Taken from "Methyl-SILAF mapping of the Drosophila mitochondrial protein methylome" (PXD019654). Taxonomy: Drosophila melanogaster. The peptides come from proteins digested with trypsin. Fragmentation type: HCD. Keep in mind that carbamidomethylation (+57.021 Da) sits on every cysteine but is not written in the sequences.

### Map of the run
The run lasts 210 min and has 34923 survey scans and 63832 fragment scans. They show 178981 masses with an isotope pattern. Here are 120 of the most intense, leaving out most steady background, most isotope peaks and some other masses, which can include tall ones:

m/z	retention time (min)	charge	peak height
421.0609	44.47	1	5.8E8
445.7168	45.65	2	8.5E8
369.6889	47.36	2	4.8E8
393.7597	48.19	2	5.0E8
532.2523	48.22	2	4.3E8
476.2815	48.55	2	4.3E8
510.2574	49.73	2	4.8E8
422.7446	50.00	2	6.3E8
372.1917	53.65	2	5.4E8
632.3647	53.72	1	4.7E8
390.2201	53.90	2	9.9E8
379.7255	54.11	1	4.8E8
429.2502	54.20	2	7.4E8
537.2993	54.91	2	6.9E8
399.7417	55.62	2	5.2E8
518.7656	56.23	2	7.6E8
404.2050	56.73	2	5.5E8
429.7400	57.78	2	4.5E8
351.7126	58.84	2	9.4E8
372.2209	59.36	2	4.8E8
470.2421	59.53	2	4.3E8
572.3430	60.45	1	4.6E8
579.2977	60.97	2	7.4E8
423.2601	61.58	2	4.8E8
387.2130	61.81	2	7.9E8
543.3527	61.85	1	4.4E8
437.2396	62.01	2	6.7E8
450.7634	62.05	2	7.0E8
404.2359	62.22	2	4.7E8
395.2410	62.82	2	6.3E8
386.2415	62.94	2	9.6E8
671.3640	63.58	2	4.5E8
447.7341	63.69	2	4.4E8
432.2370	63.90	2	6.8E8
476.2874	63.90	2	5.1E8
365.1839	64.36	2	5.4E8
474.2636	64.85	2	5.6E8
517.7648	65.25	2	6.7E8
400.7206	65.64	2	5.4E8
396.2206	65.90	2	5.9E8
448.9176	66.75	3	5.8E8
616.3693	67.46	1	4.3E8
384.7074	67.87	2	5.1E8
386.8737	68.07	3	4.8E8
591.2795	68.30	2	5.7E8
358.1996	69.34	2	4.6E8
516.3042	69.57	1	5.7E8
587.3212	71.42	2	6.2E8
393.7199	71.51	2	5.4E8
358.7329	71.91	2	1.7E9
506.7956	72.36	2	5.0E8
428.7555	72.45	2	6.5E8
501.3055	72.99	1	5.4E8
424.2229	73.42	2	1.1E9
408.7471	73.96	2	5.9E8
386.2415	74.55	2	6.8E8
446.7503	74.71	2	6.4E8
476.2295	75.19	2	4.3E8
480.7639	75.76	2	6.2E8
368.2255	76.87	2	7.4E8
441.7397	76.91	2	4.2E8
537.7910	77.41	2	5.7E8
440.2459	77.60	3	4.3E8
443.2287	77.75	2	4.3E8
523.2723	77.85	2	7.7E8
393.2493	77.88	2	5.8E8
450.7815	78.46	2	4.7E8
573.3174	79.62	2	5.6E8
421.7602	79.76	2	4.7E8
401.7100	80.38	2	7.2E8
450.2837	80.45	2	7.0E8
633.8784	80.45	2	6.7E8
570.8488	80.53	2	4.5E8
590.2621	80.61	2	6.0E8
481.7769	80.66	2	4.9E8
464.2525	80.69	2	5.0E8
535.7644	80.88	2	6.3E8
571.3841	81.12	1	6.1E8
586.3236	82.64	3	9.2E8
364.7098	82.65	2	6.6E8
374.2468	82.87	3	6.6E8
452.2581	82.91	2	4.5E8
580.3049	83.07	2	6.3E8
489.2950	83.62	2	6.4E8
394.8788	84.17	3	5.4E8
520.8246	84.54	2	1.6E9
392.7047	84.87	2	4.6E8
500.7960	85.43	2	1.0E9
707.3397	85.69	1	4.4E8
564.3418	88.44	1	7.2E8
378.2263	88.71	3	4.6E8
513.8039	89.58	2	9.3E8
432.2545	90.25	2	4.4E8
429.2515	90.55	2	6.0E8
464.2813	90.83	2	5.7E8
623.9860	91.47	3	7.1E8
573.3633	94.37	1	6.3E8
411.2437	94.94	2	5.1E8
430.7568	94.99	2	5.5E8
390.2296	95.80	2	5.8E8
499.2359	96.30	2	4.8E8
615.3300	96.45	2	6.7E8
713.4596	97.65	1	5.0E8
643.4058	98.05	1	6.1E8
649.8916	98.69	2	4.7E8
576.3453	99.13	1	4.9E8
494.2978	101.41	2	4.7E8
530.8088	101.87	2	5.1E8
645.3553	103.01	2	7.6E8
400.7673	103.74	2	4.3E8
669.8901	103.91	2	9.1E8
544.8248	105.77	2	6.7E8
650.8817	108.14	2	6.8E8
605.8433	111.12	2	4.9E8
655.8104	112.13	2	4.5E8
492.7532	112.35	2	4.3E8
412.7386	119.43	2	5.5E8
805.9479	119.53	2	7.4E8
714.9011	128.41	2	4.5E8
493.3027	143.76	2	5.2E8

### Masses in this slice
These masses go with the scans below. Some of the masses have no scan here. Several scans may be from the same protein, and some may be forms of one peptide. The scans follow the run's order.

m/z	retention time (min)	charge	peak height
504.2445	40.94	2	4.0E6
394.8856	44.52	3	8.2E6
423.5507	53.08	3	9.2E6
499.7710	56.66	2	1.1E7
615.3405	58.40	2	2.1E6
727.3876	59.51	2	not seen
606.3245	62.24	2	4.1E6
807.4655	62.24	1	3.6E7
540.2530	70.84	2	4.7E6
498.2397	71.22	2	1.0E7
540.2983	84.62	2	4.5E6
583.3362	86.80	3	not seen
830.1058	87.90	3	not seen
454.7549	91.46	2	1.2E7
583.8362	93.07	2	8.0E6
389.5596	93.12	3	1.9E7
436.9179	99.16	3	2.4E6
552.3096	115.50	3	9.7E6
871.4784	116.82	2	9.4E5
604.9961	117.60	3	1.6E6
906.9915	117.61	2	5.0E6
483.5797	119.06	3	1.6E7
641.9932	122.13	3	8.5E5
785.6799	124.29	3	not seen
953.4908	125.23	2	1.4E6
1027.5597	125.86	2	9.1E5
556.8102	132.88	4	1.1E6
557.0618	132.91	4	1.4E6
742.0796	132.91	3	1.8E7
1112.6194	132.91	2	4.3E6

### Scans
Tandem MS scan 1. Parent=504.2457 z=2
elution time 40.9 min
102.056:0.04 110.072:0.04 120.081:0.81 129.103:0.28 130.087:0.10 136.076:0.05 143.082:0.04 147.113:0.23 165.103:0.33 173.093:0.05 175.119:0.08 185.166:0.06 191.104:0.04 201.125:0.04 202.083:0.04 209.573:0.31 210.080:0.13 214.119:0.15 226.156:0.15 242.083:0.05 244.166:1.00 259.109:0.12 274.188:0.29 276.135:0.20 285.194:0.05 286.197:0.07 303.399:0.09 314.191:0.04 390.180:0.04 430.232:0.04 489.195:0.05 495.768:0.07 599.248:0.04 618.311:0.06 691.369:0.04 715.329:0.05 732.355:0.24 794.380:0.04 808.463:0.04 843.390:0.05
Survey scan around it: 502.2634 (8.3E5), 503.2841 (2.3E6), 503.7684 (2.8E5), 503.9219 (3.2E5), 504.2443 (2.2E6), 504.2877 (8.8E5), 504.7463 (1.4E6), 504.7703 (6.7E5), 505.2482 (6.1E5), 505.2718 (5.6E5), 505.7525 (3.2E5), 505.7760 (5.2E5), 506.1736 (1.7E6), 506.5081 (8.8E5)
ID: FQNSTADPK (confident)
From: GEO12235p1 (Mia40, Q9VAA6)
Identified fragments: 244.166 y2; 120.081 Imm-F; 129.103 y1-H2O; 732.355 y7; 147.113 y1; 276.135 b2; 226.156 y2-H2O; 259.109 b2-NH3; 130.087 y1-NH3; 618.311 y6; 173.093 TA internal; 843.390 y8-NH3; 715.329 y7-NH3; 202.083 NS internal; 430.232 y4; 390.180 b3

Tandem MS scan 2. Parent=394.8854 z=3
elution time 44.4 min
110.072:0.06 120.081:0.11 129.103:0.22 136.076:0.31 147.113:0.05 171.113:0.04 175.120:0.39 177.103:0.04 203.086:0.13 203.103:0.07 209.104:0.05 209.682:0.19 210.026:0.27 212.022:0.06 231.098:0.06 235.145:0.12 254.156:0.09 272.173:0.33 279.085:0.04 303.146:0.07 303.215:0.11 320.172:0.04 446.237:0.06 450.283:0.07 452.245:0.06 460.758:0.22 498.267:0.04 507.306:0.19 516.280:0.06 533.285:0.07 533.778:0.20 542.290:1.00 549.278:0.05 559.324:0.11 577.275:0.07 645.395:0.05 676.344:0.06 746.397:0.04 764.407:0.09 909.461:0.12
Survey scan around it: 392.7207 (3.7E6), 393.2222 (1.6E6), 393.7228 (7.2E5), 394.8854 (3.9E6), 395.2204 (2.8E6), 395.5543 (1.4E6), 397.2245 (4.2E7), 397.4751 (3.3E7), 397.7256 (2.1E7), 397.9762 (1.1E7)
ID: VYRQEGFKR (confident)
From: BcDNA.GH02431 (Dic1, Q9Y166)
Identified fragments: 542.290 y8^2+; 175.120 y1; 136.076 Imm-Y; 460.758 y7^2+; 533.778 y8-NH3^2+; 507.306 y4; 235.145 a2; 303.215 y2; 120.081 Imm-F; 254.156 y4^2+; 764.407 y6; 450.283 y3; 533.285 y8-H2O^2+; 577.275 YRQE internal; 676.344 b5; 452.245 y7-NH3^2+; 320.172 YR internal; 746.397 y6-H2O

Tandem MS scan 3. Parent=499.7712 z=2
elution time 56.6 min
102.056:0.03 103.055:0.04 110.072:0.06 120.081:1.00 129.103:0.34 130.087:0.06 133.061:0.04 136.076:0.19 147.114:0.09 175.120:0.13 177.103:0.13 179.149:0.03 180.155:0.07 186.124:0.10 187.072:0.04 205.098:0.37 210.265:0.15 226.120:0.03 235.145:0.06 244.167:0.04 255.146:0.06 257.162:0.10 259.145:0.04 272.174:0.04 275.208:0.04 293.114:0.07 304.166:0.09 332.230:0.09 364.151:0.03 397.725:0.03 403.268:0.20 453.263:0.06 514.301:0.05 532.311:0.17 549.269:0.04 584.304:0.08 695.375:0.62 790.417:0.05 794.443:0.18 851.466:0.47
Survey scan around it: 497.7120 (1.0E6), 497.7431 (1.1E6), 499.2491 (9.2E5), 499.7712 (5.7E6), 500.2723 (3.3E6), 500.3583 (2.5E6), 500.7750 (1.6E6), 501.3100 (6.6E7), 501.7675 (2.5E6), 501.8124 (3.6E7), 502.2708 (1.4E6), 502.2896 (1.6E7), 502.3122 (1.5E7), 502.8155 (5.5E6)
ID: FGVYEAGKK (confident)
From: BcDNA.GH02431 (Dic1, Q9Y166)
Identified fragments: 120.081 Imm-F; 695.375 y6; 851.466 y8; 205.098 b2; 129.103 y1-H2O; 403.268 y4; 136.076 Imm-Y; 794.443 y7; 532.311 y5; 177.103 a2; 186.124 GK internal; 257.162 AGK internal; 147.114 y1; 304.166 b3; 332.230 y3; 293.114 YE internal; 130.087 y1-NH3; 514.301 y5-H2O; 275.208 y2; 364.151 YEA internal; 102.056 Imm-E; 397.725 y7^2+

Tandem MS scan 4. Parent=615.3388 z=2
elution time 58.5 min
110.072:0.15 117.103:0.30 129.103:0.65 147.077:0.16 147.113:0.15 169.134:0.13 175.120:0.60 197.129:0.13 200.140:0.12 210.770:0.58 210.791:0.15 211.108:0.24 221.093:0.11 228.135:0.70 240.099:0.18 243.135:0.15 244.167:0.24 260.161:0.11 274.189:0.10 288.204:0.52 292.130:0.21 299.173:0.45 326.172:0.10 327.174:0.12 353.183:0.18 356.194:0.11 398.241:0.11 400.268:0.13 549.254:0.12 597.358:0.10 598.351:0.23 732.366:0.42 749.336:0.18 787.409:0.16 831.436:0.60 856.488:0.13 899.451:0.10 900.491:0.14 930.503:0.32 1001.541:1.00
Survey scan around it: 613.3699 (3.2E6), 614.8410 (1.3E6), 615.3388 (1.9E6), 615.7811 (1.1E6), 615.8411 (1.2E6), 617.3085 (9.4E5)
ID: VQAVVTQNVDR picked at isotope +1 (confident)
From: NAD-dependent protein deacylase Sirt4 (Sirt4, Q8IRR5)
Identified fragments: 1001.541 y9; 228.135 b2; 175.120 y1; 831.436 y7; 299.173 b3; 732.366 y6; 930.503 y8; 211.108 b2-NH3; 200.140 a2; 398.241 b4

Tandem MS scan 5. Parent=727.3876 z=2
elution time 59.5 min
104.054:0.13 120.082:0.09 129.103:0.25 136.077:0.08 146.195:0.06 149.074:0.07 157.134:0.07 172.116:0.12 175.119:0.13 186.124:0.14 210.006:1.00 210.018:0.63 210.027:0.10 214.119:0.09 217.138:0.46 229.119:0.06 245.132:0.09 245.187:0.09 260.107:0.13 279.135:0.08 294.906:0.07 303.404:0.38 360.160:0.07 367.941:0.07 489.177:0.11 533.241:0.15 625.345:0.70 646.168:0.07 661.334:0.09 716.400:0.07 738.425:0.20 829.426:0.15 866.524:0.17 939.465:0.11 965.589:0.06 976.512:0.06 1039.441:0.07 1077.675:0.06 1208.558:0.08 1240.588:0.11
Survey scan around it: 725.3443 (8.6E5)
ID: MQNDVKLPPQQR (confident)
From: BcDNA.GH02431 (Dic1, Q9Y166)
Identified fragments: 625.345 y5; 738.425 y6; 866.524 y7; 829.426 b7; 175.119 y1; 260.107 b2; 104.054 Imm-M; 489.177 b4; 965.589 y8

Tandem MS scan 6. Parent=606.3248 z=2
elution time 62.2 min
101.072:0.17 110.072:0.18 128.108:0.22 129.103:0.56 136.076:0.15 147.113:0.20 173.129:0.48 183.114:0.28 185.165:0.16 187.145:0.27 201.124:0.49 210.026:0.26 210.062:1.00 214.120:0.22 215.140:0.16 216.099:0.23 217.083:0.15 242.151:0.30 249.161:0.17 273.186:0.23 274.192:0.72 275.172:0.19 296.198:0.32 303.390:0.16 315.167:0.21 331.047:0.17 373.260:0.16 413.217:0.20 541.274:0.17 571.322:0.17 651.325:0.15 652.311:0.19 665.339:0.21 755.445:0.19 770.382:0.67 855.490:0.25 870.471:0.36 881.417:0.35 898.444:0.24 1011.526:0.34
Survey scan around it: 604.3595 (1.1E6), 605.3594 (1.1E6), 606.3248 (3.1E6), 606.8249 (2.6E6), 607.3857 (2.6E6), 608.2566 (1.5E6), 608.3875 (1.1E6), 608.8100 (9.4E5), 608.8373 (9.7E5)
ID: VTLQTQQGHLS (confident)
From: BcDNA.GH02431 (Dic1, Q9Y166)
Identified fragments: 770.382 y7; 201.124 b2; 173.129 a2; 881.417 y8-NH3; 1011.526 y9; 296.198 b3-H2O; 183.114 b2-H2O; 898.444 y8; 413.217 y4; 652.311 y6-NH3; 110.072 Imm-H; 101.072 Imm-Q; 541.274 y5; 651.325 y6-H2O

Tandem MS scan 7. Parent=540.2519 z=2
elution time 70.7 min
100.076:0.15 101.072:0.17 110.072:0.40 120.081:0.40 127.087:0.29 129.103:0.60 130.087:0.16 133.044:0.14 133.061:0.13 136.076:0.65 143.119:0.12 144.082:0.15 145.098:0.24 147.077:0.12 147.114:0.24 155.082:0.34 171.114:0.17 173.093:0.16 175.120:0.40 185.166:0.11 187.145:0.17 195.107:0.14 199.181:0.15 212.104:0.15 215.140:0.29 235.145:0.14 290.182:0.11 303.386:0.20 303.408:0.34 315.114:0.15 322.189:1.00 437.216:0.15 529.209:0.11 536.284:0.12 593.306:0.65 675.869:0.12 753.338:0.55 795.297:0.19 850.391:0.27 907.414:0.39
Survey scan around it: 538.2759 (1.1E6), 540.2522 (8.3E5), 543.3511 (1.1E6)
ID: ATGPCGVDFR (confident)
From: GEO12235p1 (Mia40, Q9VAA6)
Identified fragments: 322.189 y2; 593.306 y5; 753.338 y6; 120.081 Imm-F; 175.120 y1; 907.414 y8; 155.082 b2-H2O; 850.391 y7; 145.098 a2; 173.093 b2; 315.114 GPC internal; 212.104 b3-H2O; 437.216 y3; 133.044 Imm-C(cam); 536.284 y4; 529.209 PCGVD internal

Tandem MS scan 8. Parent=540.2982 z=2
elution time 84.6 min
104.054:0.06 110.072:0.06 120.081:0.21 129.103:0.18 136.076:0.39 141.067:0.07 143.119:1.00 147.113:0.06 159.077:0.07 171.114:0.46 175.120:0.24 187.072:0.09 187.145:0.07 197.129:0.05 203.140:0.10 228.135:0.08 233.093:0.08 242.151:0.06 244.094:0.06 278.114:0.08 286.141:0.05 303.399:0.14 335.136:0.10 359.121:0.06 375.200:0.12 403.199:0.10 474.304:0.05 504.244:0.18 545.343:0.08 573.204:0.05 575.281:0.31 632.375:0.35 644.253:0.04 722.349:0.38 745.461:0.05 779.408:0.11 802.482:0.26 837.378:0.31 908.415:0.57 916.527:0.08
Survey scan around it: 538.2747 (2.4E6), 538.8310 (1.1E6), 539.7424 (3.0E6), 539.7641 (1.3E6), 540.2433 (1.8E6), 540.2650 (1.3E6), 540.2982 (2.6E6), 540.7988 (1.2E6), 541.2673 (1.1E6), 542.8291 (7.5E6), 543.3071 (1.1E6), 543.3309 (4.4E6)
ID: YNGLSASVLR (confident)
From: BcDNA.GH02431 (Dic1, Q9Y166)
Identified fragments: 136.076 Imm-Y; 632.375 y6; 802.482 y8; 175.120 y1; 335.136 b3; 916.527 y9; 545.343 y5; 278.114 b2; 745.461 y7; 474.304 y4

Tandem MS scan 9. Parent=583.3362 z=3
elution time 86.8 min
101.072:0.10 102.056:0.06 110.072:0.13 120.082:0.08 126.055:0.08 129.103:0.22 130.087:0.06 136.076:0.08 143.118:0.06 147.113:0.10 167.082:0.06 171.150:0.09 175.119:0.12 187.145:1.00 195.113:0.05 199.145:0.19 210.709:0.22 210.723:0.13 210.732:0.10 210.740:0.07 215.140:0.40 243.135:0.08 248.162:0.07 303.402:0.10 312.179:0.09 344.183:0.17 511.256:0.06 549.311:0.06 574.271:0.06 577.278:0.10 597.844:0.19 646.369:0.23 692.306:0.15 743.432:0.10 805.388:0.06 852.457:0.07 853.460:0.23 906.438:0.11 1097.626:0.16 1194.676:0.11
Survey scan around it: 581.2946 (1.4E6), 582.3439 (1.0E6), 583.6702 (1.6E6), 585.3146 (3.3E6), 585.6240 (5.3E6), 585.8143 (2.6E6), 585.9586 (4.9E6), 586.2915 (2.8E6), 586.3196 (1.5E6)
ID: TIELPPPEKPEGVITK (confident)
From: GEO12235p1 (Mia40, Q9VAA6)
Identified fragments: 187.145 a2; 215.140 b2; 129.103 y1-H2O; 597.844 y11^2+; 344.183 b3; 1097.626 y10; 1194.676 y11; 743.432 y7; 147.113 y1; 243.135 IE internal; 248.162 y2; 130.087 y1-NH3; 102.056 Imm-E; 549.311 y10^2+; 195.113 PP internal

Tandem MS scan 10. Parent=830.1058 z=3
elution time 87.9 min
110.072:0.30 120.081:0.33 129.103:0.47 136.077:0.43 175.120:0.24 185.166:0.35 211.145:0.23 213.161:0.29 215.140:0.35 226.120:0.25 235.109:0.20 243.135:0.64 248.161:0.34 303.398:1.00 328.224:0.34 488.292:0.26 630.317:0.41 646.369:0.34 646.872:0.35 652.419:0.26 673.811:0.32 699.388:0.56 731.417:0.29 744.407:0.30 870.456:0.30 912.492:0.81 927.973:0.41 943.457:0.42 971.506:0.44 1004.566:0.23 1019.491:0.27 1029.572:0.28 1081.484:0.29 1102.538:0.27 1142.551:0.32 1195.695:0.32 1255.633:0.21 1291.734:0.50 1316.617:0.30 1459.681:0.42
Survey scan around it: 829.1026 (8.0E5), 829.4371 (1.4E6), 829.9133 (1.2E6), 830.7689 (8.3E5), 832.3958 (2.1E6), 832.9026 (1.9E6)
ID: EDHATPSTIELPPPEKPEGVITK picked at isotope +3 (possible)
From: GEO12235p1 (Mia40, Q9VAA6), if the peptide is right
Identified fragments: 1291.734 y12; 129.103 y1-H2O; 646.369 y6; 248.161 y2; 110.072 Imm-H; 1081.484 b10

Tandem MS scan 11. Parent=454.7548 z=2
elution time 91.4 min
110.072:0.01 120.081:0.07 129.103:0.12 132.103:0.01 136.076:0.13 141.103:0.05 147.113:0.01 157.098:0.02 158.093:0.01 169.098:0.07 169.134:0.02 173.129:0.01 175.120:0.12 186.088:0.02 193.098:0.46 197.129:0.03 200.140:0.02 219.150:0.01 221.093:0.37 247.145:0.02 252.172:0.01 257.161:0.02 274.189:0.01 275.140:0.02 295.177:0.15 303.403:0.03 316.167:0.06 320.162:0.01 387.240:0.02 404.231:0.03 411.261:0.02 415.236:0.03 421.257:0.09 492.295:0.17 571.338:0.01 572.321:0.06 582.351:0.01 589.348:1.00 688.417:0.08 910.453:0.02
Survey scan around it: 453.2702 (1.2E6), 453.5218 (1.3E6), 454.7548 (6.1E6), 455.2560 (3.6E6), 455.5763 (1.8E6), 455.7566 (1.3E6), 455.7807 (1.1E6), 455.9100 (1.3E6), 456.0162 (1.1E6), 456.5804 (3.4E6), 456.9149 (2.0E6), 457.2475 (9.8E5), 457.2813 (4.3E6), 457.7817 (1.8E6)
ID: GYVPAFVR (confident)
From: BcDNA.GH02431 (Dic1, Q9Y166)
Identified fragments: 589.348 y5; 193.098 a2; 221.093 b2; 492.295 y4; 295.177 y5^2+; 136.076 Imm-Y; 175.120 y1; 421.257 y3; 688.417 y6; 169.098 PA internal; 120.081 Imm-F; 316.167 PAF internal; 572.321 y5-NH3; 141.103 PA-CO internal; 197.129 VP internal; 415.236 VPAF internal; 404.231 y3-NH3; 247.145 FV internal; 169.134 VP-CO internal; 257.161 y2-NH3; 219.150 FV-CO internal; 274.189 y2; 158.093 y1-NH3; 320.162 b3

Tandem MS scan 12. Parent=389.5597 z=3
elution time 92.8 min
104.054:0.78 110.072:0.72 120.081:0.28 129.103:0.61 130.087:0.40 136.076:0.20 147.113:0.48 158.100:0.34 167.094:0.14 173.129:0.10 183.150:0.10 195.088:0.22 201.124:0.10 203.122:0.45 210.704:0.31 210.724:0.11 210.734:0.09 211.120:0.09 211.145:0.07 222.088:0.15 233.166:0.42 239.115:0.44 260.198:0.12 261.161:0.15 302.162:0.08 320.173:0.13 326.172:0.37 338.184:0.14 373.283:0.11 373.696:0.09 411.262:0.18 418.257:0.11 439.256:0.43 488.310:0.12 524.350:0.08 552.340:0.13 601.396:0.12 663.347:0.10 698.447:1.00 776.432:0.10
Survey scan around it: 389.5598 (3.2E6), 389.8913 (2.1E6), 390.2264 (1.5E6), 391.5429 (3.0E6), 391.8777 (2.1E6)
ID: MVTHPLDLIK (probable)
From: BcDNA.GH02431 (Dic1, Q9Y166)
Identified fragments: 698.447 y6; 104.054 Imm-M; 110.072 Imm-H; 129.103 y1-H2O; 147.113 y1; 203.122 a2; 239.115 TH internal; 439.256 PLDL internal; 130.087 y1-NH3; 326.172 PLD internal; 338.184 VTH internal; 320.173 VTH-H2O internal; 552.340 PLDLI internal; 601.396 y5; 260.198 y2; 488.310 y4; 418.257 y7^2+; 373.283 y3; 183.150 PL-CO internal; 173.129 VT-CO internal; 201.124 VT internal; 211.120 TH-CO internal; 211.145 PL internal

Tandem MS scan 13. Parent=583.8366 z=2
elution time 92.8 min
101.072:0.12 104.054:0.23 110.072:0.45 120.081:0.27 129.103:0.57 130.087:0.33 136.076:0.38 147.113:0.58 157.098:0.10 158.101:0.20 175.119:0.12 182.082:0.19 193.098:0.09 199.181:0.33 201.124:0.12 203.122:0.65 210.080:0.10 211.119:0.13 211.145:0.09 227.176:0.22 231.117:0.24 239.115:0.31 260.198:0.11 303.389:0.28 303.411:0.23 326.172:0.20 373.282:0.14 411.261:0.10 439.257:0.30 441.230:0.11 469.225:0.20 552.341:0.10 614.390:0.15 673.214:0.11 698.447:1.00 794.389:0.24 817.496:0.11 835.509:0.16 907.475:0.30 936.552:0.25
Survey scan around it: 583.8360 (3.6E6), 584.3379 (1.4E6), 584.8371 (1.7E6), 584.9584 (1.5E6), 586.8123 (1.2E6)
The same neutral mass as scan 12, in a different charge state and at about the same time. The peaks in common include scan 12's y1, y2, y3 and y6.
ID: MVTHPLDLIK (probable)
From: BcDNA.GH02431 (Dic1, Q9Y166)
Identified fragments: 698.447 y6; 203.122 a2; 147.113 y1; 129.103 y1-H2O; 110.072 Imm-H; 199.181 LI-CO internal; 130.087 y1-NH3; 239.115 TH internal; 907.475 b8; 439.257 PLDL internal; 936.552 y8; 231.117 b2; 794.389 b7; 104.054 Imm-M; 227.176 LI internal; 326.172 PLD internal; 469.225 b4; 835.509 y7; 373.282 y3; 211.119 TH-CO internal; 201.124 VT internal; 817.496 y7-H2O; 441.230 a4; 260.198 y2; 552.341 PLDLI internal; 211.145 PL internal

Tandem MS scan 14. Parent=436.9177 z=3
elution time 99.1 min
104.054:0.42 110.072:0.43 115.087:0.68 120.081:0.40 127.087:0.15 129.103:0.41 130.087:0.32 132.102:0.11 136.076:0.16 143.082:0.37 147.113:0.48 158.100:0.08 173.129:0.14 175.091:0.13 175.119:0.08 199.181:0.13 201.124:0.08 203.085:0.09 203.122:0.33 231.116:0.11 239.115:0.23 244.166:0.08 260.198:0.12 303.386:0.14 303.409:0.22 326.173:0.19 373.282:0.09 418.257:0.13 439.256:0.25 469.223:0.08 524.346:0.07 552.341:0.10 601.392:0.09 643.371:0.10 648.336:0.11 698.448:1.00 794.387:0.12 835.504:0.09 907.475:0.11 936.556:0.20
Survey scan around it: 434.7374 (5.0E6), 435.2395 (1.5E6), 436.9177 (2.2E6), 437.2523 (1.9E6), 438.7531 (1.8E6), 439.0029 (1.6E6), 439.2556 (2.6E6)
Compared with scan 13, the neutral mass is about 142.07 Da heavier. The peaks in common include scan 13's y1, y2, y3, y6, y7 and y8.
ID: AAMVTHPLDLIK (probable)
From: BcDNA.GH02431 (Dic1, Q9Y166)
Identified fragments: 698.448 y6; 115.087 a2; 147.113 y1; 110.072 Imm-H; 104.054 Imm-M; 129.103 y1-H2O; 143.082 b2; 203.122 MV-CO internal; 130.087 y1-NH3; 439.256 PLDL internal; 239.115 TH internal; 936.556 y8; 326.173 PLD internal; 173.129 VT-CO internal; 175.091 AM-CO internal; 418.257 y7^2+; 260.198 y2; 231.116 MV internal; 552.341 PLDLI internal; 835.504 y7; 203.085 AM internal; 373.282 y3; 601.392 y5; 201.124 VT internal; 469.223 MVTH internal

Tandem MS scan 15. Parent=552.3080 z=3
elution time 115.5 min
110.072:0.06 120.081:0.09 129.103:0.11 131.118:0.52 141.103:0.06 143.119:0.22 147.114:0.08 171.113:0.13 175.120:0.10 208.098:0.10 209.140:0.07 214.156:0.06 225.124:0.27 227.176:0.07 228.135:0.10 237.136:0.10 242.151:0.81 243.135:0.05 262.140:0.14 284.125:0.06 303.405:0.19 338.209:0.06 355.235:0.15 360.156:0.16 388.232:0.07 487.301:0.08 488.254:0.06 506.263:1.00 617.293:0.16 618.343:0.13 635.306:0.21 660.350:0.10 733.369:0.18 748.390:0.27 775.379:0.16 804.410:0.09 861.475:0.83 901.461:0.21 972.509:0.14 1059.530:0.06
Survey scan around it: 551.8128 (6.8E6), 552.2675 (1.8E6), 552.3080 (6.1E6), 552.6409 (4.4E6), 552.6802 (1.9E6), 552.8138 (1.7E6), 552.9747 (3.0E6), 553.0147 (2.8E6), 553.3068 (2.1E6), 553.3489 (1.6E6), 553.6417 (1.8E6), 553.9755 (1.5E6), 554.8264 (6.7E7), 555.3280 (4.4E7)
ID: GLVGGIVGTPADMVNVR (confident)
From: BcDNA.GH02431 (Dic1, Q9Y166)
Identified fragments: 143.119 a2; 901.461 y8; 733.369 y6; 171.113 b2; 618.343 y5; 175.120 y1; 804.410 y7; 487.301 y4; 388.232 y3; 1059.530 y10

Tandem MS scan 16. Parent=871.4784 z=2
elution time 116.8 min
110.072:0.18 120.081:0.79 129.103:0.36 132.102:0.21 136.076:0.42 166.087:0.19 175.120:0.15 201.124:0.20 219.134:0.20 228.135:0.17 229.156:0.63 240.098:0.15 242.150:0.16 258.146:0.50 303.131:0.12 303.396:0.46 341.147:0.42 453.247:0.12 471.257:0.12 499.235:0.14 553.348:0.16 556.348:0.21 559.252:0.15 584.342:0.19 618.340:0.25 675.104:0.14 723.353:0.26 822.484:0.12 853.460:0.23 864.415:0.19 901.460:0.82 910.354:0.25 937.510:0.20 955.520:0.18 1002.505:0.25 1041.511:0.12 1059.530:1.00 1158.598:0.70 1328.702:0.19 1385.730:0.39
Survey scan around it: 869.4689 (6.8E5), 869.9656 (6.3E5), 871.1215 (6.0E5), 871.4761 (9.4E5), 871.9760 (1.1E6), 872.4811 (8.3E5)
Relative to scan 15, this peptide measures about 87.04 Da heavier. Recurring here: that scan's y1, y5, y8 and y10. Shifted by that mass: that scan's b2 to 258.146 (b3 here).
ID: SGLVGGIVGTPADMVNVR (probable)
From: BcDNA.GH02431 (Dic1, Q9Y166)
Identified fragments: 1059.530 y10; 901.460 y8; 1158.598 y11; 258.146 b3; 1385.730 y14; 618.340 y5; 1002.505 y9; 556.348 a7; 584.342 b7; 1328.702 y13; 228.135 GGI internal; 175.120 y1; 1041.511 y10-H2O; 453.247 b6-H2O; 471.257 b6

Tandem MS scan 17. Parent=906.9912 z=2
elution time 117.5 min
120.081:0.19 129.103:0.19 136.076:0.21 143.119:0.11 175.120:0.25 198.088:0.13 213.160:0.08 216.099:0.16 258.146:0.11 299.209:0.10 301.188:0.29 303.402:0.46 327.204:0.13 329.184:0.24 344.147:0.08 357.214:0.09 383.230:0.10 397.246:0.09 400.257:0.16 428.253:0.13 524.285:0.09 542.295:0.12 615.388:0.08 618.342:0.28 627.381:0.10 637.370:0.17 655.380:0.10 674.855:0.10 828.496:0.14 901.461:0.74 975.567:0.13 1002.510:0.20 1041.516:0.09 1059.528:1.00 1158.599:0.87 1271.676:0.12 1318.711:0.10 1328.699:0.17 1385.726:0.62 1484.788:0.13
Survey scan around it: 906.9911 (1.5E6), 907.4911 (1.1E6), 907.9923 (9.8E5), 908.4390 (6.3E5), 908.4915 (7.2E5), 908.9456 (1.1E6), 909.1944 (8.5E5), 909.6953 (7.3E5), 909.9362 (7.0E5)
Against scan 16, this peptide measures about 71.03 Da heavier. Shared peaks include scan 16's y1, y5, y8, y9, y10, y11, y13 and y14. Shifted by that mass: scan 16's b6 to 542.295 (b7 here), b7 to 655.380 (b8 here).
ID: ASGLVGGIVGTPADMVNVR (confident)
From: BcDNA.GH02431 (Dic1, Q9Y166)
Identified fragments: 1059.528 y10; 1158.599 y11; 901.461 y8; 1385.726 y14; 301.188 a4; 618.342 y5; 175.120 y1; 329.184 b4; 1002.510 y9; 637.370 b8-H2O; 1328.699 y13; 216.099 b3; 400.257 a5; 428.253 b5; 198.088 b3-H2O; 327.204 GLVG internal; 1484.788 y15; 542.295 b7; 1271.676 y12; 258.146 SGL internal; 627.381 a8; 655.380 b8; 1041.516 y10-H2O; 524.285 b7-H2O; 357.214 SGLV internal; 213.160 LV internal

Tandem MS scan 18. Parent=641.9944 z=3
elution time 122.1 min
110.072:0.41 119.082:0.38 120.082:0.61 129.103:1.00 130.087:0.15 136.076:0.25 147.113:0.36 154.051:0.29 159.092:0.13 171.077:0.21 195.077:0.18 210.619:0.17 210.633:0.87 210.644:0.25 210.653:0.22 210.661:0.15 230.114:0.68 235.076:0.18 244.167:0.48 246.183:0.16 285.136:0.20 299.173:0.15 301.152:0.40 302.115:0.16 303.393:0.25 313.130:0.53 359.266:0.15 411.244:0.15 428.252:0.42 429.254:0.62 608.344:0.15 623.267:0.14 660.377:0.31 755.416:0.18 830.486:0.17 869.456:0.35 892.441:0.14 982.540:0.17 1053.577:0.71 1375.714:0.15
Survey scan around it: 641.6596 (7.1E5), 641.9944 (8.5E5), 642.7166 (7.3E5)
ID: SM[Oxidation]NAKPGEFNGLWDIVK picked at isotope +2 (probable)
From: BcDNA.GH02431 (Dic1, Q9Y166)
Identified fragments: 129.103 y1-H2O; 120.082 Imm-F; 147.113 y1; 660.377 y5; 171.077 b2-CH4SO; 235.076 b2; 830.486 y7; 246.183 y2; 130.087 y1-NH3; 359.266 y3; 159.092 Imm-W

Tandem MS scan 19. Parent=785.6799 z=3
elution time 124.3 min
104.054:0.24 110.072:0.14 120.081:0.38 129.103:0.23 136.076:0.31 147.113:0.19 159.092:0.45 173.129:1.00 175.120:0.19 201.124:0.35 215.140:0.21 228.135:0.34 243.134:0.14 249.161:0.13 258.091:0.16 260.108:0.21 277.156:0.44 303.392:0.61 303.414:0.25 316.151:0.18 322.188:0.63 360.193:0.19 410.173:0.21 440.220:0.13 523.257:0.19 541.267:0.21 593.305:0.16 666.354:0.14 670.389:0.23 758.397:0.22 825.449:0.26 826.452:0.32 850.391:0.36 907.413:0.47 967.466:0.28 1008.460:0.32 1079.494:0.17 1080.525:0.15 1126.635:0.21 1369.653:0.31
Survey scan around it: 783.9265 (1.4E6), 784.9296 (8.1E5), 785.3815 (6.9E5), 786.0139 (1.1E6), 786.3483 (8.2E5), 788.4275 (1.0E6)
Compared with scan 7, this peptide measures about 1275.53 Da heavier. Recurring here: scan 7's y1, y2, y5, y7 and y8.
ID: INWSCPCLGGMATGPCGVDFR (probable)
From: GEO12235p1 (Mia40, Q9VAA6)
Identified fragments: 322.188 y2; 907.413 y8; 159.092 Imm-W; 120.081 Imm-F; 850.391 y7; 228.135 b2; 1008.460 y9; 104.054 Imm-M; 260.108 GMA internal; 175.120 y1; 1079.494 y10; 593.305 y5

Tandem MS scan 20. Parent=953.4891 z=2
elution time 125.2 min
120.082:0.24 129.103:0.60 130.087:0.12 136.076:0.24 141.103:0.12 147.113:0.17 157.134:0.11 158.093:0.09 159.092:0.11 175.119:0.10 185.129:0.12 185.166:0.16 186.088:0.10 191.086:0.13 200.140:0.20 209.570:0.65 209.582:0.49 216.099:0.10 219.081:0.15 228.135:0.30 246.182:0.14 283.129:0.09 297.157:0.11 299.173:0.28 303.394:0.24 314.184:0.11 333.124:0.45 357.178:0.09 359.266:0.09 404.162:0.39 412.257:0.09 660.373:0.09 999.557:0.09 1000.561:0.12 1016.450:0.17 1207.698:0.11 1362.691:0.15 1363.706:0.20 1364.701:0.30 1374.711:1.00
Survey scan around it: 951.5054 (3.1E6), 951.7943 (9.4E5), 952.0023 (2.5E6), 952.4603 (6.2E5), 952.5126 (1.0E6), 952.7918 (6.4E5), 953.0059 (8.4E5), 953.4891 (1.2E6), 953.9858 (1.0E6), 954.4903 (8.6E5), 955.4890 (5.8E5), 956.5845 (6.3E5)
ID: SMNAKPGEFNGLWDIVK (confident)
From: BcDNA.GH02431 (Dic1, Q9Y166)
Identified fragments: 1374.711 y12; 129.103 y1-H2O; 333.124 b3; 404.162 b4; 120.082 Imm-F; 147.113 y1; 219.081 b2; 246.182 y2; 191.086 a2; 130.087 y1-NH3; 314.184 NAK internal; 159.092 Imm-W; 359.266 y3; 660.373 y5

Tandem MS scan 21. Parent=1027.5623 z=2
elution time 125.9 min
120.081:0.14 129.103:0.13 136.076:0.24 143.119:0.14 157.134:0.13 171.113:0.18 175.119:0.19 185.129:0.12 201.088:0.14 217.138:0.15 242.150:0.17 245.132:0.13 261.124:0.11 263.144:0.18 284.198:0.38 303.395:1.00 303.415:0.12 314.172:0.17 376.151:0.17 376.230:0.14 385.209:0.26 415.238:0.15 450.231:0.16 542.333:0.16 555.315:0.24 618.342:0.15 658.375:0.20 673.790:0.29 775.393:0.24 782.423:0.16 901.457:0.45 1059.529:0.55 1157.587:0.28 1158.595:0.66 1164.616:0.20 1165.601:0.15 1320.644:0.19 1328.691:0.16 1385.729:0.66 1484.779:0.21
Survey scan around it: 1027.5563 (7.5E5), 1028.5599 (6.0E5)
Against scan 17, this peptide measures about 241.14 Da heavier. Shared peaks include scan 17's y1, y5, y8, y10, y11, y13, y14 and y15.
ID: LAGASGLVGGIVGTPADMVNVR (probable)
From: BcDNA.GH02431 (Dic1, Q9Y166)
Identified fragments: 1385.729 y14; 1158.595 y11; 1059.529 y10; 901.457 y8; 1484.779 y15; 175.119 y1; 242.150 b3; 1328.691 y13; 618.342 y5; 157.134 a2; 185.129 b2

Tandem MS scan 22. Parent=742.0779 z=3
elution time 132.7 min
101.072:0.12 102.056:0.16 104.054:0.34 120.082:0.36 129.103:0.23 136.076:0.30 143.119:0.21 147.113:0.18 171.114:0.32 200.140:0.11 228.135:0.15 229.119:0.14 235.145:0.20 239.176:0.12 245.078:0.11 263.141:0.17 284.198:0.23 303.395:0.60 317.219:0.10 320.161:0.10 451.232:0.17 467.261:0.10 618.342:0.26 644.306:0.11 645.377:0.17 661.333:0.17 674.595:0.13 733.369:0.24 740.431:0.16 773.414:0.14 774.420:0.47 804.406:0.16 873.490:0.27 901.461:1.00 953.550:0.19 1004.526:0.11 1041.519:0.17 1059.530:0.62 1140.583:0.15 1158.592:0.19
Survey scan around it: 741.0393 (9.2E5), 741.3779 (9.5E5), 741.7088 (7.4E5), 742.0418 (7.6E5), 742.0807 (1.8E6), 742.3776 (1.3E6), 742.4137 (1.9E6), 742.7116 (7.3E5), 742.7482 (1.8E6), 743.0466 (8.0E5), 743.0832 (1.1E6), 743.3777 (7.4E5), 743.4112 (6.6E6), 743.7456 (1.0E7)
Against scan 21, this peptide measures about 170.10 Da heavier. The peaks in common include scan 21's y5, y8, y10 and y11.
ID: VALAGASGLVGGIVGTPADMVNVR (probable)
From: BcDNA.GH02431 (Dic1, Q9Y166)
Identified fragments: 901.461 y8; 1059.530 y10; 104.054 Imm-M; 171.114 b2; 618.342 y5; 733.369 y6; 284.198 b3; 143.119 a2; 953.550 b12; 1158.592 y11; 1041.519 y10-H2O; 451.232 y8^2+; 740.431 b9; 804.406 y7; 228.135 GGI internal; 1140.583 y11-H2O

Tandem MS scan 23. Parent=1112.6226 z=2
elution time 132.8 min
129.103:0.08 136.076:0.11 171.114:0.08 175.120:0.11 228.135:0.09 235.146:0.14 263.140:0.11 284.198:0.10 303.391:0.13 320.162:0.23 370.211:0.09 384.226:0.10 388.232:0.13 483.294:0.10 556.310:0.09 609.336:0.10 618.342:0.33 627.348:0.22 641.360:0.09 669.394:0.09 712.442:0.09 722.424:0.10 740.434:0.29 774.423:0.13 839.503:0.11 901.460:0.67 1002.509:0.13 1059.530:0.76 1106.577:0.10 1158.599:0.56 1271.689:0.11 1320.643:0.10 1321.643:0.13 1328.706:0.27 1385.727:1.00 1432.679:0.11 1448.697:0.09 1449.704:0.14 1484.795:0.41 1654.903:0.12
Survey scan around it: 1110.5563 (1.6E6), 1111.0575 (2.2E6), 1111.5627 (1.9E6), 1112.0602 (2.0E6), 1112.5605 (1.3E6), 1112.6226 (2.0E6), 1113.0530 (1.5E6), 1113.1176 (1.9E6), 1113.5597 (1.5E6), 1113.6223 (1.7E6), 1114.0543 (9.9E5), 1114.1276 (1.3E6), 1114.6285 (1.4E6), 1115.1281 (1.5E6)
Same neutral mass as scan 22, at another charge and at about the same time. Shared peaks include that scan's b2, b3, b9, y5, y8, y10 and y11.
ID: VALAGASGLVGGIVGTPADMVNVR (probable)
From: BcDNA.GH02431 (Dic1, Q9Y166)
Identified fragments: 1385.727 y14; 1059.530 y10; 901.460 y8; 1158.599 y11; 1484.795 y15; 618.342 y5; 740.434 b9; 1328.706 y13; 627.348 b8; 1002.509 y9; 388.232 y3; 1654.903 y17; 175.120 y1; 1271.689 y12; 839.503 b10; 284.198 b3; 722.424 b9-H2O; 609.336 b8-H2O; 483.294 b6; 712.442 a9; 228.135 GGI internal; 171.114 b2

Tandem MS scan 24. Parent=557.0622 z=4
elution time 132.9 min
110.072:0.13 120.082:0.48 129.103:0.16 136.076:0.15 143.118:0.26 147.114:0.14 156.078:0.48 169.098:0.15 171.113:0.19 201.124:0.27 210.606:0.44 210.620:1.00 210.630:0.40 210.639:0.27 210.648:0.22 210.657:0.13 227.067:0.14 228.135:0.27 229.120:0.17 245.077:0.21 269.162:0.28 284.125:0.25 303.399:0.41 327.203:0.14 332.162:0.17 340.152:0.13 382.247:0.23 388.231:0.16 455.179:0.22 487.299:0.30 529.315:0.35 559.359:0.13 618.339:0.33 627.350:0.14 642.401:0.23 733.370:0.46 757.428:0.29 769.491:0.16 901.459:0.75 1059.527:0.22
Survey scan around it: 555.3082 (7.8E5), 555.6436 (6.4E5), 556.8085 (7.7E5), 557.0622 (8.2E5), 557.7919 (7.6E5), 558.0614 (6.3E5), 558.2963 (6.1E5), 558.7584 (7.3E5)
ID: VALAGASGLVGGIVGTPADMVNVR picked at isotope +1 (probable)
From: BcDNA.GH02431 (Dic1, Q9Y166)
Identified fragments: 901.459 y8; 733.370 y6; 618.339 y5; 487.299 y4; 228.135 GGI internal; 143.118 a2; 284.125 PAD internal; 1059.527 y10; 171.113 b2; 388.231 y3; 627.350 b8; 327.203 GLVG internal

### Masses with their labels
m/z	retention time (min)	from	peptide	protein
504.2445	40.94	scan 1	FQNSTADPK	Mia40
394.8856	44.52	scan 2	VYRQEGFKR	Dic1
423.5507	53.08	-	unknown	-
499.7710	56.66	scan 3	FGVYEAGKK	Dic1
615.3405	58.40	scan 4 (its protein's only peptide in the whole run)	VQAVVTQNVDR picked at isotope +1	Sirt4 (rests on one peptide)
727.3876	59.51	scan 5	MQNDVKLPPQQR	Dic1
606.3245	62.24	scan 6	VTLQTQQGHLS	Dic1
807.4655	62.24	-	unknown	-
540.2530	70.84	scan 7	ATGPCGVDFR	Mia40
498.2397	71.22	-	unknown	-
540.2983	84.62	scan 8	YNGLSASVLR	Dic1
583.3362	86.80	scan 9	TIELPPPEKPEGVITK	Mia40
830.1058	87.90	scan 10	EDHATPSTIELPPPEKPEGVITK picked at isotope +3 (uncertain)	Mia40, if the peptide is right
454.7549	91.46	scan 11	GYVPAFVR	Dic1
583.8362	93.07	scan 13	MVTHPLDLIK	Dic1
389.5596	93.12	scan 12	MVTHPLDLIK	Dic1
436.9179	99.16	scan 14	AAMVTHPLDLIK	Dic1
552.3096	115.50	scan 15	GLVGGIVGTPADMVNVR	Dic1
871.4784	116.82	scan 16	SGLVGGIVGTPADMVNVR	Dic1
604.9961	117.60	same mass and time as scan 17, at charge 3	ASGLVGGIVGTPADMVNVR	Dic1
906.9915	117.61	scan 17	ASGLVGGIVGTPADMVNVR	Dic1
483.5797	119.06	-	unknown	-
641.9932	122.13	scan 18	SM[Oxidation]NAKPGEFNGLWDIVK picked at isotope +2	Dic1
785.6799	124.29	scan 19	INWSCPCLGGMATGPCGVDFR	Mia40
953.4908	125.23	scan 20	SMNAKPGEFNGLWDIVK	Dic1
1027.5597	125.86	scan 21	LAGASGLVGGIVGTPADMVNVR	Dic1
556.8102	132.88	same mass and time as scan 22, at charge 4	VALAGASGLVGGIVGTPADMVNVR	Dic1
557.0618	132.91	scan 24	VALAGASGLVGGIVGTPADMVNVR picked at isotope +1	Dic1
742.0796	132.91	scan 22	VALAGASGLVGGIVGTPADMVNVR	Dic1
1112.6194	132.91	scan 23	VALAGASGLVGGIVGTPADMVNVR	Dic1

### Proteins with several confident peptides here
- Scans 1, 7, 9 and 19: 4 peptides of GEO12235p1 (Mia40, Q9VAA6). These scans cover residues 27-42, 46-66 and 72-80 of its 158 residues. Scan 10 may belong here too.
- Scans 2, 3, 5, 6, 8, 11, 12, 13, 14, 15, 16, 17, 18, 20, 21, 22, 23 and 24: 14 peptides of BcDNA.GH02431 (Dic1, Q9Y166). These scans cover residues 20-42, 60-69, 78-86, 97-132, 145-153, 221-237 and 250-257 of its 280 residues.